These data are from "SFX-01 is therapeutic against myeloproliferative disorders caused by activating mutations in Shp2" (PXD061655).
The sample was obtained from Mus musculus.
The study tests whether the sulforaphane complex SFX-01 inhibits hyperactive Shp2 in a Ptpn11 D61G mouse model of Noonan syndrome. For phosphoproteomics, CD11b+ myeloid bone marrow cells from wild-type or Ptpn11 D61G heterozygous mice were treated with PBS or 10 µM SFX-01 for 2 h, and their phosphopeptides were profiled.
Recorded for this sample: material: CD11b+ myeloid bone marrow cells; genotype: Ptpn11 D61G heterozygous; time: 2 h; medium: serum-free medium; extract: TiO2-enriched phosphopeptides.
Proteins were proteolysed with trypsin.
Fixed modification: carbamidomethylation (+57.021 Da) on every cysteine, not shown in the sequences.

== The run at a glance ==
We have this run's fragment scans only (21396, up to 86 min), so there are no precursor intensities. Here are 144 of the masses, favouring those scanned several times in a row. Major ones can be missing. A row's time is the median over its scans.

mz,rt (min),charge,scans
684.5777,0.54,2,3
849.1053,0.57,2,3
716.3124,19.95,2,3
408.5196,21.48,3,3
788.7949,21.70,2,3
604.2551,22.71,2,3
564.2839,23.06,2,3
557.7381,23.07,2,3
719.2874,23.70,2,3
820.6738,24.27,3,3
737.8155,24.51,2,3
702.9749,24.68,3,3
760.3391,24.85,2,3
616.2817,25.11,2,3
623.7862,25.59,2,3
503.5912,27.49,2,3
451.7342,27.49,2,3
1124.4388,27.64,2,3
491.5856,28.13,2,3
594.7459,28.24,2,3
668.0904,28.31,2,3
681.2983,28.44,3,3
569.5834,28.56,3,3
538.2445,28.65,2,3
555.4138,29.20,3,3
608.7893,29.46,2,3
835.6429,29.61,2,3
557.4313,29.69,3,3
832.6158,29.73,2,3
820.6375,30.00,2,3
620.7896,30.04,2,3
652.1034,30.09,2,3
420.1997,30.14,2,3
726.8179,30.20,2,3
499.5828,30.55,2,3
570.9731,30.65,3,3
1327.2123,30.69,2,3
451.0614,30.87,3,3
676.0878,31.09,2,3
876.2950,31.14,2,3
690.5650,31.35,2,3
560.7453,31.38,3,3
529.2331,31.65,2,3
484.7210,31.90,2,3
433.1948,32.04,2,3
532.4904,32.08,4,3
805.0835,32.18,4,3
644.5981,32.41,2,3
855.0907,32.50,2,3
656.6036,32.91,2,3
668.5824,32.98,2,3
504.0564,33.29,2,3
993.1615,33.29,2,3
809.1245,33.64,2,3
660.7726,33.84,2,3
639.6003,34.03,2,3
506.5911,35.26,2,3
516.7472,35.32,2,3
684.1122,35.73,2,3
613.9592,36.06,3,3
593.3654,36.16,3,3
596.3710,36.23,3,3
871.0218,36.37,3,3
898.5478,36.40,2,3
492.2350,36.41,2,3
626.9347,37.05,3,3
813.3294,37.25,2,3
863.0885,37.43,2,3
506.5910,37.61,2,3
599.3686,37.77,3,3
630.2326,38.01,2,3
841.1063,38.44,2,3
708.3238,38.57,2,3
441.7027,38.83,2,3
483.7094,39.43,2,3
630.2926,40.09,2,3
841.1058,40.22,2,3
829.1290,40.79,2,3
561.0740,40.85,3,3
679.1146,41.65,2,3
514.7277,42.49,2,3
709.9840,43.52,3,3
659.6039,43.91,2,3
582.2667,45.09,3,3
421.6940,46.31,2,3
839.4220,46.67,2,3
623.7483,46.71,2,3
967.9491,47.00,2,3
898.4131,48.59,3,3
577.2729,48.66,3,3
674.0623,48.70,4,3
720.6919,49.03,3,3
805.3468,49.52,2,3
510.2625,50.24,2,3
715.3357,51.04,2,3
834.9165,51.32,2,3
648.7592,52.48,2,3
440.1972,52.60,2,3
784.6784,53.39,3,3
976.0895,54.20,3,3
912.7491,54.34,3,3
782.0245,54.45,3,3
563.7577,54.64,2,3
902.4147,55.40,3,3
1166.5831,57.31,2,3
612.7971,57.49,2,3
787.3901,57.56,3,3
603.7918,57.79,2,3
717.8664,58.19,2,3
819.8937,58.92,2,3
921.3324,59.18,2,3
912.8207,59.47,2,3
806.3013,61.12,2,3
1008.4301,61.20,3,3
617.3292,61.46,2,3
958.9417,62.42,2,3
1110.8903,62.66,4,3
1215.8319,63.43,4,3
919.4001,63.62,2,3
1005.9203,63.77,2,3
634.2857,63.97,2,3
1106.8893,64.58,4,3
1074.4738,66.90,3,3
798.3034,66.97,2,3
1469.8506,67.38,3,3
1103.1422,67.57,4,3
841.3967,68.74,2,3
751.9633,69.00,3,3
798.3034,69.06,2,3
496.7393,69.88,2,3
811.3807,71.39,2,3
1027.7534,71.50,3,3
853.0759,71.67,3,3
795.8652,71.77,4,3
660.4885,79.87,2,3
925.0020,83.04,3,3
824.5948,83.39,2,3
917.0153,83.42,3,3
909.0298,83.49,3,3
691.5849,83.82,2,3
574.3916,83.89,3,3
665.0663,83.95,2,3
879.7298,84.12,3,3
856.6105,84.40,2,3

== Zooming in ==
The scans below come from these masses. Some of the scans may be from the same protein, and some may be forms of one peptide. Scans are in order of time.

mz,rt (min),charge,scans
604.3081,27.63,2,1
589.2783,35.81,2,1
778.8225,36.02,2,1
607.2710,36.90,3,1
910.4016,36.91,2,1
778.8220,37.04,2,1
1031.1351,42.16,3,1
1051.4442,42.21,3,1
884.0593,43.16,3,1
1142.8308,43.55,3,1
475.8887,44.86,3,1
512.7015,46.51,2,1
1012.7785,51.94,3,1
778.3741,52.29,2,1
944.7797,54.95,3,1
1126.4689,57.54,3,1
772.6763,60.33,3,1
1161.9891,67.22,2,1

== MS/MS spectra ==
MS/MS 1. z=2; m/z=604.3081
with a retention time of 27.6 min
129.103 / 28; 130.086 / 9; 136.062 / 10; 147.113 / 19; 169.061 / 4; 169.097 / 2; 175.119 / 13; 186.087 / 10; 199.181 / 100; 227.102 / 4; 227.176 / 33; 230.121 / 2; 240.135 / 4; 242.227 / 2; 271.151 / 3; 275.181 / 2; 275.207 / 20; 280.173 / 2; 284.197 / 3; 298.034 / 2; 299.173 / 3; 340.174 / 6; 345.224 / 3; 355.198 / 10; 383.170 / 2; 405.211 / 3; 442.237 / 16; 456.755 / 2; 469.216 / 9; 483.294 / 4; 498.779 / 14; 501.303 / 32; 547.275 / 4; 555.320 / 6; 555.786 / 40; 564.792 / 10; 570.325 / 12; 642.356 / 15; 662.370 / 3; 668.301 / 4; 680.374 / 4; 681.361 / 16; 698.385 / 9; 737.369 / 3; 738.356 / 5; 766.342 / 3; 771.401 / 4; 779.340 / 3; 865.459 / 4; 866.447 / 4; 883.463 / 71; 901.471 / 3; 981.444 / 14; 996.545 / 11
Annotated peaks: 147.113 -> y1 +K | 275.207 -> y2 +K | 501.303 -> y4 +PE | 668.301 -> y5 +S[Phospho] | 981.444 -> y8 +GQQ | 227.176 -> b2 +IL | 284.197 -> b3 +G | 129.103 -> y1-H2O | 130.086 -> y1-NH3 | 483.294 -> y4-H2O | 570.325 -> y5-H3PO4 | 698.385 -> y6-H3PO4 | 779.340 -> y6-NH3 | 883.463 -> y8-H3PO4 | 442.237 -> y8-H3PO4^2 | 996.545 -> y9-H3PO4 | 498.779 -> y9-H3PO4^2 | 199.181 -> a2 | 555.320 -> parent-H3PO4^2 | 186.087 -> internal-GQ | 227.102 -> internal-PE | 299.173 -> internal-LGQ | 355.198 -> internal-PEK
First choice: ILGQQS[Phospho]PEKK (prob. 99%)

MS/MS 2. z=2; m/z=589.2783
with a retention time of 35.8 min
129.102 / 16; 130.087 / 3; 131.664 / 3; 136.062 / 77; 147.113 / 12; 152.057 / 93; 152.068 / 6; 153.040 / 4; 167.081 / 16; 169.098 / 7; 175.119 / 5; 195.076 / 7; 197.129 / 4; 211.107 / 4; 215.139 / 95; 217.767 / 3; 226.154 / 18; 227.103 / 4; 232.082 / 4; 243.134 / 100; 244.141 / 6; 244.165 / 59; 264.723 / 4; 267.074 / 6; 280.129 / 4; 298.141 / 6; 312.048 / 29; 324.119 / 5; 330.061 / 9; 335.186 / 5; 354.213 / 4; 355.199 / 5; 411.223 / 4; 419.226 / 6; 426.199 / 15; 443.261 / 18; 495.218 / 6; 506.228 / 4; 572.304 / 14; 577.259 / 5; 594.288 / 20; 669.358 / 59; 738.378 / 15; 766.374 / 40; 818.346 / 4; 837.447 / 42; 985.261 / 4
Annotated peaks: 147.113 -> y1 +K | 244.165 -> y2 +P | 443.261 -> y4 +AQ | 572.304 -> y5 +E | 669.358 -> y6 +P | 335.186 -> y6^2 | 243.134 -> b2 +LE | 129.102 -> y1-H2O | 130.087 -> y1-NH3 | 226.154 -> y2-H2O | 354.213 -> y3-H2O | 355.199 -> y3-NH3 | 738.378 -> y7-H3PO4 | 818.346 -> y7-H2O | 837.447 -> y8-H3PO4 | 419.226 -> y8-H3PO4^2 | 411.223 -> b4-H3PO4 | 215.139 -> a2 | 227.103 -> internal-PE | 267.074 -> internal-VS[Phospho] | 280.129 -> internal-PEA-H2O | 298.141 -> internal-PEA | 426.199 -> internal-PEAQ
First choice: LEVS[Phospho]PEAQPK (prob. 99%)

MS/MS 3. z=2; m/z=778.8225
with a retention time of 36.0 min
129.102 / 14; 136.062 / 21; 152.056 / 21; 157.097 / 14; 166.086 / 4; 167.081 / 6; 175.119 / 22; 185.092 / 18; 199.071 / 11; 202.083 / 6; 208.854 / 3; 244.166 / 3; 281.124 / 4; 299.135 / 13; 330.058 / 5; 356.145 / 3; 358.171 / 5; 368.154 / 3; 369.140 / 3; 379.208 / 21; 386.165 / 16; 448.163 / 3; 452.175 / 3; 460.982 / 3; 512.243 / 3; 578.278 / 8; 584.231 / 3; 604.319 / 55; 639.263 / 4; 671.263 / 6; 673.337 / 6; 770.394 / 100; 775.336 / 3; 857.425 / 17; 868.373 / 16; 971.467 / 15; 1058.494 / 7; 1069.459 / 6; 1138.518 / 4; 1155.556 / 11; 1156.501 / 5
Annotated peaks: 175.119 -> y1 +R | 379.208 -> y3 +GF | 604.319 -> y5 +PQ | 868.373 -> y7 +PS[Phospho] | 1069.459 -> y9 +NS | 1156.501 -> y10 +S | 673.337 -> y6-H3PO4 | 770.394 -> y7-H3PO4 | 857.425 -> y8-H3PO4 | 971.467 -> y9-H3PO4 | 1058.494 -> y10-H3PO4 | 1155.556 -> y11-H3PO4 | 578.278 -> y11-H3PO4^2 | 199.071 -> b2-H2O | 584.231 -> b6-H2O | 671.263 -> b7-H2O | 157.097 -> internal-SP-CO | 167.081 -> internal-SP-H2O | 185.092 -> internal-SP | 202.083 -> internal-SN | 281.124 -> internal-PSN-H2O | 299.135 -> internal-PSN | 386.165 -> internal-SPSN
First choice: ESSPSNSPS[Phospho]PQGFR (prob. 99%)

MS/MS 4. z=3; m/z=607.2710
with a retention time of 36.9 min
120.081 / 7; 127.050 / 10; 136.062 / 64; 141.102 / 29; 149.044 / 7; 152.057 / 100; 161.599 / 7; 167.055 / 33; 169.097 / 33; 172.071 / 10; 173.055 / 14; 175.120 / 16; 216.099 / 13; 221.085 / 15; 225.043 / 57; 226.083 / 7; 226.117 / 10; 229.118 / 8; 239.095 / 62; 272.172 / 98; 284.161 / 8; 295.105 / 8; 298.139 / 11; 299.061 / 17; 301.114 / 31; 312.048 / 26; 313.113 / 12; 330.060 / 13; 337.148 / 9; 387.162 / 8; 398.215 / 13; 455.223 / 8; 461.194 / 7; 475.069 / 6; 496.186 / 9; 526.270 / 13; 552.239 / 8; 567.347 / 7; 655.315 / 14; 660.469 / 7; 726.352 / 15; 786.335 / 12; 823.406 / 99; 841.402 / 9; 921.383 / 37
Annotated peaks: 175.120 -> y1 +R | 272.172 -> y2 +P | 496.186 -> y4 +GS[Phospho] | 921.383 -> y8 | 461.194 -> y8^2 | 173.055 -> b2 +GD | 301.114 -> b3 +Q | 786.335 -> b8 | 398.215 -> y4-H3PO4 | 526.270 -> y5-H3PO4 | 655.315 -> y6-H3PO4 | 726.352 -> y7-H3PO4 | 823.406 -> y8-H3PO4 | 298.139 -> internal-PAE | 387.162 -> internal-SQNG
First choice: GDQVSQNGLPAEQGS[Phospho]PR (prob. 99%)

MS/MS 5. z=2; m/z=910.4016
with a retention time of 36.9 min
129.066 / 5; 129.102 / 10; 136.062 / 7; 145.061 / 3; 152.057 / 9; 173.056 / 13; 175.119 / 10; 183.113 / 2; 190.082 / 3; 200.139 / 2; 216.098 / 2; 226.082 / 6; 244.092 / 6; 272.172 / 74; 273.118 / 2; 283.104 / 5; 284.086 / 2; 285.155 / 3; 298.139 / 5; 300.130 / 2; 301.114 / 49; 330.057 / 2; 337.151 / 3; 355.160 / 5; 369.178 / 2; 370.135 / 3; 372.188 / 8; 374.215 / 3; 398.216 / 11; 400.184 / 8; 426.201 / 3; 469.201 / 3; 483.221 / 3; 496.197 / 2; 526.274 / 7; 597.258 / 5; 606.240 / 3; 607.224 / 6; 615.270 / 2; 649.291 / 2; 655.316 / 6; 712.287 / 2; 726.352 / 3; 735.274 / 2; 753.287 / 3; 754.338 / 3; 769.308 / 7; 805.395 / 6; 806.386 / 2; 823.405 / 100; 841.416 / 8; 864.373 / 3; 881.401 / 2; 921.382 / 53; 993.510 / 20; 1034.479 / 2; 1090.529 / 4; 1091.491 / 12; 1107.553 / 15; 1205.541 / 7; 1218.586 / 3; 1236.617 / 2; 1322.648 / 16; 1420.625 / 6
Same neutral mass as scan 4, at another charge and at about the same time. The peaks in common include that scan's b2, b3, y1, y2, y4 and y8.
Annotated peaks: 175.119 -> y1 +R | 272.172 -> y2 +P | 496.197 -> y4 +GS[Phospho] | 753.287 -> y6 +EQ | 921.382 -> y8 +PA | 1034.479 -> y9 +L | 1091.491 -> y10 +G | 1205.541 -> y11 +N | 1420.625 -> y13 +SQ | 173.056 -> b2 +GD | 301.114 -> b3 +Q | 400.184 -> b4 +V | 615.270 -> b6 +SQ | 398.216 -> y4-H3PO4 | 526.274 -> y5-H3PO4 | 606.240 -> y5-H2O | 607.224 -> y5-NH3 | 655.316 -> y6-H3PO4 | 735.274 -> y6-H2O | 726.352 -> y7-H3PO4 | 823.405 -> y8-H3PO4 | 993.510 -> y10-H3PO4 | 1107.553 -> y11-H3PO4 | 1322.648 -> y13-H3PO4 | 283.104 -> b3-H2O | 284.086 -> b3-NH3 | 469.201 -> b5-H2O | 597.258 -> b6-H2O | 712.287 -> b7-NH3 | 769.308 -> b8-NH3 | 881.401 -> b9-H2O | 145.061 -> a2 | 273.118 -> a3 | 372.188 -> a4 | 216.098 -> internal-SQ | 244.092 -> internal-DQ | 285.155 -> internal-NGL | 298.139 -> internal-PAE | 300.130 -> internal-QNG | 426.201 -> internal-PAEQ | 483.221 -> internal-PAEQG
First choice: GDQVSQNGLPAEQGS[Phospho]PR (prob. 99%)

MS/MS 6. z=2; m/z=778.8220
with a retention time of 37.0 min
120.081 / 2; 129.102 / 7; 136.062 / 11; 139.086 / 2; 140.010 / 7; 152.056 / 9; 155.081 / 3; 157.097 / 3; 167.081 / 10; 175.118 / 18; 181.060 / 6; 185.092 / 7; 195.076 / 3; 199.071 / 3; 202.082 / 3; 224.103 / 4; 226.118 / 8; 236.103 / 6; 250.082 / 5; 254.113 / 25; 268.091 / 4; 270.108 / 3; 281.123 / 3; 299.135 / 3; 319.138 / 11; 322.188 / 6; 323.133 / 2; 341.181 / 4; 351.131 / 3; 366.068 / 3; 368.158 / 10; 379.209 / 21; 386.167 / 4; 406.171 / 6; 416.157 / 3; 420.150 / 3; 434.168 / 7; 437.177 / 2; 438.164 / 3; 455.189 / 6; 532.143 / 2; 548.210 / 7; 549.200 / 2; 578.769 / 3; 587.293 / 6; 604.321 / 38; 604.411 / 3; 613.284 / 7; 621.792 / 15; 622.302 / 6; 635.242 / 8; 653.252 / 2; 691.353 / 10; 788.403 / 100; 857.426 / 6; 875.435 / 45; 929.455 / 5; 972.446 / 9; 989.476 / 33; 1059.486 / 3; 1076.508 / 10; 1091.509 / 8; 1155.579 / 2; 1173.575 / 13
Same precursor as scan 3. A modification may sit on another residue here, which would move the fragments between the two sites. Recurring here: that scan's y1, y3 and y5.
Annotated peaks: 175.118 -> y1 +R | 322.188 -> y2 +F | 379.209 -> y3 +G | 604.321 -> y5 +PQ | 691.353 -> y6 +S | 788.403 -> y7 +P | 875.435 -> y8 +S | 989.476 -> y9 +N | 1076.508 -> y10 +S | 1173.575 -> y11 +P | 587.293 -> y11^2 | 857.426 -> y8-H2O | 972.446 -> y9-NH3 | 1059.486 -> y10-NH3 | 578.769 -> y11-NH3^2 | 621.792 -> y12-H3PO4^2 | 199.071 -> b2-H2O | 366.068 -> b3-H2O | 157.097 -> internal-PS-CO | 167.081 -> internal-PS-H2O | 185.092 -> internal-PS | 202.082 -> internal-SN | 226.118 -> internal-PQ | 281.123 -> internal-PSN-H2O | 299.135 -> internal-PSN | 386.167 -> internal-PSNS | 120.081 -> imm F
First choice: ESS[Phospho]PSNSPSPQGFR (prob. 90%); else ES[Phospho]SPSNSPSPQGFR (prob. 5%)
Positional isomers that this scan does not fully resolve.

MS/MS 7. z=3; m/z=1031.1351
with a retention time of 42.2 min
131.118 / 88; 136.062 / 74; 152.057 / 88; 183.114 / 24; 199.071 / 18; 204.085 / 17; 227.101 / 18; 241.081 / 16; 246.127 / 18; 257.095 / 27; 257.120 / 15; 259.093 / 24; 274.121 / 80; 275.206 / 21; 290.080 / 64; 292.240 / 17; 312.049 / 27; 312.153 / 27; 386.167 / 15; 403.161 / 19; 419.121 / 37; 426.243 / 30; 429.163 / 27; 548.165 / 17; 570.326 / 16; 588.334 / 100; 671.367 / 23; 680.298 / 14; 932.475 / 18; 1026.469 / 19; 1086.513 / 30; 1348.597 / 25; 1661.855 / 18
Annotated peaks: 275.206 -> y2 +KK | 588.334 -> y5 +PTD | 1026.469 -> y9 | 274.121 -> b2 +IC | 403.161 -> b3 +E | 570.326 -> y5-H2O | 671.367 -> y6-H3PO4 | 246.127 -> a2 | 386.167 -> internal-QAAD | 419.121 -> internal-CEE | 548.165 -> internal-CEEE
First choice: ICEEETGSTSIQAADSTAVNGSIT[Phospho]PTDKK at M+1 (prob. 55%)

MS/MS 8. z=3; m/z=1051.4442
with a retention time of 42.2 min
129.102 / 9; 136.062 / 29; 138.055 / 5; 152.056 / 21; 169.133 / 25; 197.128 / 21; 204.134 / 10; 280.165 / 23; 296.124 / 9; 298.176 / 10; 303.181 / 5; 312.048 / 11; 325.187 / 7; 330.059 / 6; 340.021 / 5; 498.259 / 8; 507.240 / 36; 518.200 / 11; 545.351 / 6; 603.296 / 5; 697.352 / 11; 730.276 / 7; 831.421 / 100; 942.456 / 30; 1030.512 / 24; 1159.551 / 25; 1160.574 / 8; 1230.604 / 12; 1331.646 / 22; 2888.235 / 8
Annotated peaks: 204.134 -> y2 +GK | 507.240 -> y5 +SSE | 831.421 -> y8 +PNI | 1030.512 -> y10 +AQ | 1159.551 -> y11 +E | 1230.604 -> y12 +A | 1331.646 -> y13 +T | 129.102 -> y1-H2O | 603.296 -> y6-NH3 | 942.456 -> y9-NH3 | 169.133 -> internal-PV-CO | 197.128 -> internal-PV | 280.165 -> internal-PVT-H2O | 298.176 -> internal-PVT | 325.187 -> internal-PNI
First choice: AGS[Phospho]PES[Phospho]PHTEGTGQEPVTAEAQPNISSEGK (prob. 40%)

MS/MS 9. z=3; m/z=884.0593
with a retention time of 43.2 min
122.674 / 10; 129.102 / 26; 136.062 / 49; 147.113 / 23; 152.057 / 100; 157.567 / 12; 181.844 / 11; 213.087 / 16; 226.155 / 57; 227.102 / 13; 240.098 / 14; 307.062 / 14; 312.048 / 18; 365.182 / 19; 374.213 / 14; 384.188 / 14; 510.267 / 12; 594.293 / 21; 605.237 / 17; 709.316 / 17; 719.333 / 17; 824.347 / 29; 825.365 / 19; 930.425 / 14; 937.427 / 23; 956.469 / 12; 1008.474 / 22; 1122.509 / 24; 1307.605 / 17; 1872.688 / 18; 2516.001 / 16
Annotated peaks: 147.113 -> y1 +K | 365.182 -> y3 +SM | 594.293 -> y6 +SAA | 709.316 -> y7 +D | 824.347 -> y8 +D | 937.427 -> y9 +L | 1008.474 -> y10 +A | 1122.509 -> y11 +N | 1307.605 -> y13 +GQ | 129.102 -> y1-H2O | 384.188 -> internal-PTGQ | 605.237 -> internal-PKS[Phospho]PD
First choice: LTNPKS[Phospho]PDPDPTGQNALDDSAASMK (prob. 80%); else LT[Phospho]NPKSPDPDPTGQNALDDSAASMK (prob. 10%)
Positional isomers that this scan does not fully resolve.

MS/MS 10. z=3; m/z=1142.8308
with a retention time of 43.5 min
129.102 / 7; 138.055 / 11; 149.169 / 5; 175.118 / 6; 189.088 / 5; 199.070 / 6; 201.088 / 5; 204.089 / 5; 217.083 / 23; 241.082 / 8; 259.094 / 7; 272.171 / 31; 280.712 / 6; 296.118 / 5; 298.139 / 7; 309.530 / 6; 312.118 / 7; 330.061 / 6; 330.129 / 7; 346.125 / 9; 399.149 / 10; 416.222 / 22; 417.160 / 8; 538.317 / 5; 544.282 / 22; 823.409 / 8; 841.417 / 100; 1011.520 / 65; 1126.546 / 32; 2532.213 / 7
Annotated peaks: 175.118 -> y1 +R | 272.171 -> y2 +P | 416.222 -> y4 +GS | 544.282 -> y5 +Q | 841.417 -> y8 +PAE | 1011.520 -> y10 +GL | 1126.546 -> y11 +N[Deamidated] | 823.409 -> y8-H2O | 298.139 -> b3-H3PO4 | 189.088 -> internal-TS | 199.070 -> internal-ES-H2O | 201.088 -> internal-EA | 217.083 -> internal-ES | 241.082 -> internal-EE-H2O | 259.094 -> internal-EE | 312.118 -> internal-EEA-H2O | 330.129 -> internal-EEA | 417.160 -> internal-EAES
First choice: VS[Phospho]EEAESQQWDTSKGDQVSQN[Deamidated]GLPAEQGSPR at M+1 (prob. 90%)

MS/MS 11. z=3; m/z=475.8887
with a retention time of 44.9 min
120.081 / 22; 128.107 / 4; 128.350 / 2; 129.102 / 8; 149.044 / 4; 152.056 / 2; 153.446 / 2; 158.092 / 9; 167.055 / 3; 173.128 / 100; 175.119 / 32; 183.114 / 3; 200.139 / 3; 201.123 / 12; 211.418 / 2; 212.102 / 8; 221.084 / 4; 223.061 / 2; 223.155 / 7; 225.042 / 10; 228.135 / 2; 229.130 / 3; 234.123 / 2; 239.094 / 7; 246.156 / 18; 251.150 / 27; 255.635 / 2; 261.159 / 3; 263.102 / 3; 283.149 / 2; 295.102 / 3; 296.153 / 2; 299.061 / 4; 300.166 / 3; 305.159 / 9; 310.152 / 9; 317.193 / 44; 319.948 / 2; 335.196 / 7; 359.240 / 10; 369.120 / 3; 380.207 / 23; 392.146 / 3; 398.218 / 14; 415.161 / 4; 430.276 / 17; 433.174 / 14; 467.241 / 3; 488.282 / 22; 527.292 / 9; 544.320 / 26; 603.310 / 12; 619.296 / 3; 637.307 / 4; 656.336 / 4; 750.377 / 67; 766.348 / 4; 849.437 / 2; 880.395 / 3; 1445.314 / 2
Annotated peaks: 175.119 -> y1 +R | 246.156 -> y2 +A | 317.193 -> y3 +A | 430.276 -> y4 +L | 544.320 -> y5 +N | 251.150 -> b2 +HL | 398.218 -> b3 +F | 158.092 -> y1-NH3 | 229.130 -> y2-NH3 | 300.166 -> y3-NH3 | 527.292 -> y5-NH3 | 656.336 -> y6-NH3 | 380.207 -> b3-H2O | 467.241 -> b4-H2O | 234.123 -> b4-H2O^2 | 223.155 -> a2 | 200.139 -> internal-NL-CO | 228.135 -> internal-NL | 261.159 -> internal-LF | 120.081 -> imm F
First choice: HLFSS[Phospho]TENLAAR (prob. 40%); else HLFS[Phospho]STENLAAR (prob. 35%); else HLFSST[Phospho]ENLAAR (prob. 20%)
Positional isomers that this scan does not fully resolve.

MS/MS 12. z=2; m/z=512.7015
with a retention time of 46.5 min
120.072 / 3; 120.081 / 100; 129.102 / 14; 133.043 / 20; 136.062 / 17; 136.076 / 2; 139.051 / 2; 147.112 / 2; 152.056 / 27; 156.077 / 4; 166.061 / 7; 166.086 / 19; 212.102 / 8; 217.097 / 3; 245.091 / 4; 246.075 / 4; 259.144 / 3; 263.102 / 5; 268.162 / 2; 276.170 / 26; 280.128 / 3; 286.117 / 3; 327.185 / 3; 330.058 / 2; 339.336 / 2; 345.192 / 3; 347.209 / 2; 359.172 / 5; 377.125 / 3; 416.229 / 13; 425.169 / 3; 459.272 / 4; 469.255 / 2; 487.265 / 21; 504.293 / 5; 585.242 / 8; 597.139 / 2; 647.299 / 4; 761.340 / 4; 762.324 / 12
Annotated peaks: 166.086 -> y1 +F | 280.128 -> y2 +N | 276.170 -> b2 +KF | 585.242 -> b5 +S[Phospho]AA | 263.102 -> y2-NH3 | 259.144 -> b2-NH3 | 345.192 -> b3-H3PO4 | 416.229 -> b4-H3PO4 | 487.265 -> b5-H3PO4 | 647.299 -> b6-H3PO4 | 761.340 -> b7-H3PO4 | 120.081 -> imm F | 133.043 -> imm C(cam)
First choice: KFS[Phospho]AACNF (prob. 99%)

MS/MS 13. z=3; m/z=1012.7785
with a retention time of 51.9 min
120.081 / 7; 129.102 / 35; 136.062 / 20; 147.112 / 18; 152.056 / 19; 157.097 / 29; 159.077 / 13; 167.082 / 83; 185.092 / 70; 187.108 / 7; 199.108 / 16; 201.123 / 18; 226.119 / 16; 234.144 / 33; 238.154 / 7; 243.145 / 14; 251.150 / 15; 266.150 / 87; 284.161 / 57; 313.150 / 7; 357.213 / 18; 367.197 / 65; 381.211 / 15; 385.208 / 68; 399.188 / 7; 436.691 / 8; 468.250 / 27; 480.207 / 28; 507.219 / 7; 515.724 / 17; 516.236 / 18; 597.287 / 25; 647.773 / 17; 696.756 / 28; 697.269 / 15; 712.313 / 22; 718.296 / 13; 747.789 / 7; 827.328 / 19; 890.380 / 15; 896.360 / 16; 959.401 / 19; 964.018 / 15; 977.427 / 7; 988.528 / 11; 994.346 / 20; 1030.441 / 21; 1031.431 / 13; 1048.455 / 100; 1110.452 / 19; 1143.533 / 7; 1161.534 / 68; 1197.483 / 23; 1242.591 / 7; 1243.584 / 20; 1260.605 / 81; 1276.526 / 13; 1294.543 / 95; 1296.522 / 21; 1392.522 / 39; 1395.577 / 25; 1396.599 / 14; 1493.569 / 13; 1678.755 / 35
Annotated peaks: 147.112 -> y1 +K | 234.144 -> y2 +S | 381.211 -> y3 +F | 468.250 -> y4 +S | 597.287 -> y5 +E | 712.313 -> y6 +D | 827.328 -> y7 +D | 994.346 -> y8 +S[Phospho] | 1392.522 -> y12 | 696.756 -> y12^2 | 1493.569 -> y13 +T | 1030.441 -> y19^2 | 243.145 -> b2 +NK | 516.236 -> b5 +DSA | 718.296 -> b7 +SD | 890.380 -> b9 +TA | 977.427 -> b10 +S | 1048.455 -> b11 +A | 1161.534 -> b12 +I | 1260.605 -> b13 +V | 129.102 -> y1-H2O | 896.360 -> y8-H3PO4 | 1110.452 -> y10-H3PO4 | 1197.483 -> y11-H3PO4 | 1294.543 -> y12-H3PO4 | 647.773 -> y12-H3PO4^2 | 1395.577 -> y13-H3PO4 | 1678.755 -> y16-H3PO4 | 226.119 -> b2-NH3 | 436.691 -> b9-H2O^2 | 959.401 -> b10-H2O | 480.207 -> b10-H2O^2 | 1031.431 -> b11-NH3 | 515.724 -> b11-H2O^2 | 1143.533 -> b12-H2O | 1242.591 -> b13-H2O | 1243.584 -> b13-NH3 | 1276.526 -> b25-NH3^2 | 1396.599 -> b28-H3PO4^2 | 157.097 -> internal-PS-CO | 159.077 -> internal-SA | 167.082 -> internal-PS-H2O | 185.092 -> internal-PS | 187.108 -> internal-SV | 199.108 -> internal-TP | 201.123 -> internal-VT | 266.150 -> internal-VPS-H2O | 284.161 -> internal-VPS | 385.208 -> internal-PSVT | 399.188 -> internal-PSVD | 120.081 -> imm F
First choice: NKDSASDTASAIVPSVTPSVDS[Phospho]DDESFSK (prob. 99%)

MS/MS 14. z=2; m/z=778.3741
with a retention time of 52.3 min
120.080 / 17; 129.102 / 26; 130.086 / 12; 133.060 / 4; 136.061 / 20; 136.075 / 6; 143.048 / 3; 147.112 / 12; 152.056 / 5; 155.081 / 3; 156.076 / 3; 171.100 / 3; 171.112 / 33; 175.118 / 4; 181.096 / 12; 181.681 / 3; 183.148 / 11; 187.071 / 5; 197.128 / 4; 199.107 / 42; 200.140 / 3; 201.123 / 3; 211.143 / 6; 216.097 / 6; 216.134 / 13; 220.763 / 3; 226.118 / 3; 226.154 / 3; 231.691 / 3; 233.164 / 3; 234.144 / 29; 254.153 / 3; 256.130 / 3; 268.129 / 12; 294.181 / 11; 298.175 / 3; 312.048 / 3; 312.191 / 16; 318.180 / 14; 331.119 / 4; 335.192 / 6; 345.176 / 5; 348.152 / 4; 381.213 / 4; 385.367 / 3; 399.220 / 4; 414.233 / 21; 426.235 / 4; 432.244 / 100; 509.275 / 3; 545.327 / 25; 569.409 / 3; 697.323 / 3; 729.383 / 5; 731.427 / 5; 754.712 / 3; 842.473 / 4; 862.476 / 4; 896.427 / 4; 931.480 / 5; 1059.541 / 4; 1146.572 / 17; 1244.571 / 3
Annotated peaks: 147.112 -> y1 +K | 234.144 -> y2 +S | 335.192 -> y3 +T | 432.244 -> y4 +P | 545.327 -> y5 +L | 731.427 -> y7 +SV | 862.476 -> y8 +M | 199.107 -> b2 +TP | 312.191 -> b3 +L | 399.220 -> b4 +S | 129.102 -> y1-H2O | 130.086 -> y1-NH3 | 216.134 -> y2-H2O | 414.233 -> y4-H2O | 1059.541 -> y10-H3PO4 | 1146.572 -> y11-H3PO4 | 181.096 -> b2-H2O | 294.181 -> b3-H2O | 381.213 -> b4-H2O | 509.275 -> b5-H2O | 171.112 -> a2 | 729.383 -> parent-H3PO4^2 | 183.148 -> internal-PL-CO | 201.123 -> internal-LS | 211.143 -> internal-PL | 216.097 -> internal-SQ | 298.175 -> internal-PLS | 426.235 -> internal-PLSQ
First choice: TPLSQS[Phospho]MSVLPTSK (prob. 98%)

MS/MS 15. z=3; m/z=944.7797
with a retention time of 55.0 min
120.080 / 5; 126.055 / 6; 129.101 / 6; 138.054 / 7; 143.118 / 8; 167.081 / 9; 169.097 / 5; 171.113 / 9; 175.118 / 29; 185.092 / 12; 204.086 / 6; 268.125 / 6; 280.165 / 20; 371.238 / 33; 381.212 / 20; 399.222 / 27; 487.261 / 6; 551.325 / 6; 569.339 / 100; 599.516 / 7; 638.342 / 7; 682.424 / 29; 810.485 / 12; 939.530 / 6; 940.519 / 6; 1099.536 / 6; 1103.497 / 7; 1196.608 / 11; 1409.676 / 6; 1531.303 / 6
Annotated peaks: 175.118 -> y1 +R | 371.238 -> y3 +PV | 682.424 -> y6 +LPT | 810.485 -> y7 +Q | 939.530 -> y8 +E | 1099.536 -> y9 +C | 1196.608 -> y10 +P | 171.113 -> b2 +AV | 569.339 -> b6 | 1409.676 -> y13-H3PO4 | 551.325 -> b6-H2O | 143.118 -> a2 | 167.081 -> internal-PS-H2O | 169.097 -> internal-PA | 185.092 -> internal-PS | 399.222 -> internal-PSLT
First choice: AVPSLTPAANTGSSASGS[Phospho]PCEQLPTPVR (prob. 50%); else AVPSLT[Phospho]PAANTGSSASGSPCEQLPTPVR (prob. 10%); else AVPSLTPAANTGSSAS[Phospho]GSPCEQLPTPVR (prob. 10%); else AVPS[Phospho]LTPAANTGSSASGSPCEQLPTPVR (prob. 5%)
Positional isomers that this scan does not fully resolve.

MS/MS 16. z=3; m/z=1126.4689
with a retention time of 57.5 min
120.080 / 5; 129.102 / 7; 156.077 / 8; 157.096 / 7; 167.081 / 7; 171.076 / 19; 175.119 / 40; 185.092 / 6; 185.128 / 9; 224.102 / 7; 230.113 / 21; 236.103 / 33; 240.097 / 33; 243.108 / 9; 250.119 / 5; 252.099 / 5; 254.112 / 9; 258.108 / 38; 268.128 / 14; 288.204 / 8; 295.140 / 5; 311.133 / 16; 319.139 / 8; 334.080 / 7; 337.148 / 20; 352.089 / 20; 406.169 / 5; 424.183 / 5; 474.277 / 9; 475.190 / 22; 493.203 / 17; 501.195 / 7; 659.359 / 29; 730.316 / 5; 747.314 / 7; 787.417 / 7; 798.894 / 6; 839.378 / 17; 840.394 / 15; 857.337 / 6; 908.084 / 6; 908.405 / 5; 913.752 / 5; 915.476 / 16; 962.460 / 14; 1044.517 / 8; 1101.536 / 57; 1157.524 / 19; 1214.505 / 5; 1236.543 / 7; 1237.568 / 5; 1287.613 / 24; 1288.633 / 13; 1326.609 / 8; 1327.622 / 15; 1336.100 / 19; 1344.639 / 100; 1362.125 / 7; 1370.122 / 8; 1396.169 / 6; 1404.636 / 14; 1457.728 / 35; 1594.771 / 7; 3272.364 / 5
Annotated peaks: 175.119 -> y1 +R | 288.204 -> y2 +L | 474.277 -> y3 +W | 659.359 -> y5 +GQ | 787.417 -> y6 +Q | 915.476 -> y7 +Q | 1044.517 -> y8 +E | 1101.536 -> y9 +G | 1287.613 -> y10 +W | 1344.639 -> y11 +G | 1457.728 -> y12 +L | 1594.771 -> y13 +H | 962.460 -> y17^2 | 1157.524 -> y21^2 | 1236.543 -> y23^2 +GT | 1326.609 -> y11-H2O | 1327.622 -> y11-NH3 | 1370.122 -> y26-H3PO4^2 | 3272.364 -> y30-NH3 | 258.108 -> b3-H3PO4 | 157.096 -> internal-PS-CO | 167.081 -> internal-PS-H2O | 185.092 -> internal-PS | 243.108 -> internal-GGQ | 334.080 -> internal-PSS[Phospho]-H2O | 352.089 -> internal-PSS[Phospho]
First choice: SST[Phospho]PSS[Phospho]PTGTSSTDSGGQHLGWGEQQGQWLR at M+1 (prob. 20%); else SS[Phospho]TPSS[Phospho]PTGTSSTDSGGQHLGWGEQQGQWLR at M+1 (prob. 20%); else S[Phospho]STPSS[Phospho]PTGTSSTDSGGQHLGWGEQQGQWLR at M+1 (prob. 20%); else SSTPS[Phospho]S[Phospho]PTGTSSTDSGGQHLGWGEQQGQWLR at M+1 (prob. 5%)
Positional isomers that this scan does not fully resolve.

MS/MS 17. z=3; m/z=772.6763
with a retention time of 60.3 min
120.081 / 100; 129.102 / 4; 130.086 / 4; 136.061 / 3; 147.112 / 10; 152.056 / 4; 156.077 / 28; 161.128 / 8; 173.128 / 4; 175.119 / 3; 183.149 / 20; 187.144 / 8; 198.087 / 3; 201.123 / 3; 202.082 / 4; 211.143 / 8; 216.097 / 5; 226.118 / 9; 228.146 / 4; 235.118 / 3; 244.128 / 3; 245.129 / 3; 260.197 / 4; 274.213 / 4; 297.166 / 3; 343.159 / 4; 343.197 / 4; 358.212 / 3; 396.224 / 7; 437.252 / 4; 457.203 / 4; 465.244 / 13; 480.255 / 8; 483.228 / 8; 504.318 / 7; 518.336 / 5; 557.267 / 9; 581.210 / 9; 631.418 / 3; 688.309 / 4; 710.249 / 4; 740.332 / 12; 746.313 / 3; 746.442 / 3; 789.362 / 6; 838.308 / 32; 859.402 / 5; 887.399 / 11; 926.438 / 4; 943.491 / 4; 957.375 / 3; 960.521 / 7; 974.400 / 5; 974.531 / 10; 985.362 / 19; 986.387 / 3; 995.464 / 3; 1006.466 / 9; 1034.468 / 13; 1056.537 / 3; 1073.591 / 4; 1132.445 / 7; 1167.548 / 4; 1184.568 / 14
Annotated peaks: 156.077 -> y1 +H | 557.267 -> y5 | 688.309 -> y6 +M | 789.362 -> y7 +T | 1184.568 -> y11 | 228.146 -> b2 +RA | 581.210 -> b5 +S[Phospho]AD | 710.249 -> b6 +E | 838.308 -> b7 +Q | 1132.445 -> b9 +FF | 1167.548 -> y11-NH3 | 859.402 -> y15-H2O^2 | 297.166 -> b3-H3PO4 | 483.228 -> b5-H3PO4 | 740.332 -> b7-H3PO4 | 887.399 -> b8-H3PO4 | 1034.468 -> b9-H3PO4 | 173.128 -> internal-SL-CO | 183.149 -> internal-PL-CO | 201.123 -> internal-SL | 202.082 -> internal-SN | 211.143 -> internal-PL | 245.129 -> internal-FP | 358.212 -> internal-FPL | 396.224 -> internal-PLGQ | 120.081 -> imm F
First choice: RAS[Phospho]ADEQFFPLGQTMSNSLH (prob. 99%)

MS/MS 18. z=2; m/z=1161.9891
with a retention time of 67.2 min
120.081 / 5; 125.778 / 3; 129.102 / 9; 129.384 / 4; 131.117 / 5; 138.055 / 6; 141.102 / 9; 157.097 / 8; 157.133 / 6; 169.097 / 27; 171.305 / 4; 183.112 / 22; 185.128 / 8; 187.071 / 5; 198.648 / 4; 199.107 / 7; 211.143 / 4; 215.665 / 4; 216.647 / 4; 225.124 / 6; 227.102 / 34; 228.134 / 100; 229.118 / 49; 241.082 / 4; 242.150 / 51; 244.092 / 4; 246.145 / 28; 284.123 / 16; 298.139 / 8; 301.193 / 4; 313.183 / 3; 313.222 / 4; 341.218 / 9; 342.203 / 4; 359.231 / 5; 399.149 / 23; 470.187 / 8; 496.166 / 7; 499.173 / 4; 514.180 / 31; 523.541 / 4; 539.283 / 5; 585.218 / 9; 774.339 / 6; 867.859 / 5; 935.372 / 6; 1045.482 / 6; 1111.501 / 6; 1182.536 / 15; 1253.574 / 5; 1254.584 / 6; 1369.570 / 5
Annotated peaks: 246.145 -> y2 +QV | 359.231 -> y3 +L | 169.097 -> b2 +AP | 298.139 -> b3 +E | 470.187 -> b5 +GD | 585.218 -> b6 +D | 1045.482 -> b10 | 1182.536 -> b11 +H | 1253.574 -> b12 +A | 228.134 -> y2-H2O | 229.118 -> y2-NH3 | 341.218 -> y3-H2O | 342.203 -> y3-NH3 | 141.102 -> a2 | 242.150 -> internal-GAL | 244.092 -> internal-GEG | 284.123 -> internal-PEG | 399.149 -> internal-PEGD | 514.180 -> internal-PEGDD | 120.081 -> imm F | 1254.584 -> b12 M+1
First choice: APEGDDFLSLHADS[Phospho]DGEGALQV (prob. 90%)

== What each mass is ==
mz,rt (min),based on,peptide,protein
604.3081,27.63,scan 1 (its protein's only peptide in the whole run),ILGQQS[Phospho]PEKK,Arid4a (rests on one peptide)
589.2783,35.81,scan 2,LEVS[Phospho]PEAQPK,Rab11fip1
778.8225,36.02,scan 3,ESSPSNSPS[Phospho]PQGFR,Rab11fip1
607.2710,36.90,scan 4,GDQVSQNGLPAEQGS[Phospho]PR,Sptbn1
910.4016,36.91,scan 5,GDQVSQNGLPAEQGS[Phospho]PR,Sptbn1
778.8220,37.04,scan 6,ESS[Phospho]PSNSPSPQGFR (site uncertain),Rab11fip1
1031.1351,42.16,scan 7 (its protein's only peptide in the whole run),ICEEETGSTSIQAADSTAVNGSIT[Phospho]PTDKK at M+1 (uncertain),"Glyr1, if the peptide is right (rests on one peptide)"
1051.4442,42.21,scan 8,AGS[Phospho]PES[Phospho]PHTEGTGQEPVTAEAQPNISSEGK (only a guess),"Rab11fip1, if the peptide is right"
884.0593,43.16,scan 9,LTNPKS[Phospho]PDPDPTGQNALDDSAASMK (site uncertain),Aftph
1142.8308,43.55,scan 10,VS[Phospho]EEAESQQWDTSKGDQVSQN[Deamidated]GLPAEQGSPR at M+1,Sptbn1
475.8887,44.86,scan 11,HLFSS[Phospho]TENLAAR (site uncertain),Rab11fip1
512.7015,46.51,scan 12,KFS[Phospho]AACNF,Eepd1
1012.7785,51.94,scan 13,NKDSASDTASAIVPSVTPSVDS[Phospho]DDESFSK,Rab11fip1
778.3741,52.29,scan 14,TPLSQS[Phospho]MSVLPTSK,Rab11fip1
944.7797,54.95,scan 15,AVPSLTPAANTGSSASGS[Phospho]PCEQLPTPVR (uncertain),"Rab11fip1, if the peptide is right"
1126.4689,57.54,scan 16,SST[Phospho]PSS[Phospho]PTGTSSTDSGGQHLGWGEQQGQWLR at M+1 (only a guess),"Phka2, if the peptide is right"
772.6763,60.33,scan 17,RAS[Phospho]ADEQFFPLGQTMSNSLH,Phka2
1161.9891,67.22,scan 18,APEGDDFLSLHADS[Phospho]DGEGALQV,Scaf1

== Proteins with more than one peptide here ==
- Scans 2, 3, 6, 11, 13 and 14: 5 peptides of Rab11 family-interacting protein 1 (Rab11fip1, E9Q8L9). These scans cover residues 183-211, 231-244, 338-351, 354-365 and 538-547 of its 1166 residues. Scans 8 and 15 may belong here too.
- Scans 4, 5 and 10: 2 peptides of Spectrin beta chain, non-erythrocytic 1 (Sptbn1, Q62261). These scans cover residues 2109-2139 of its 2363 residues.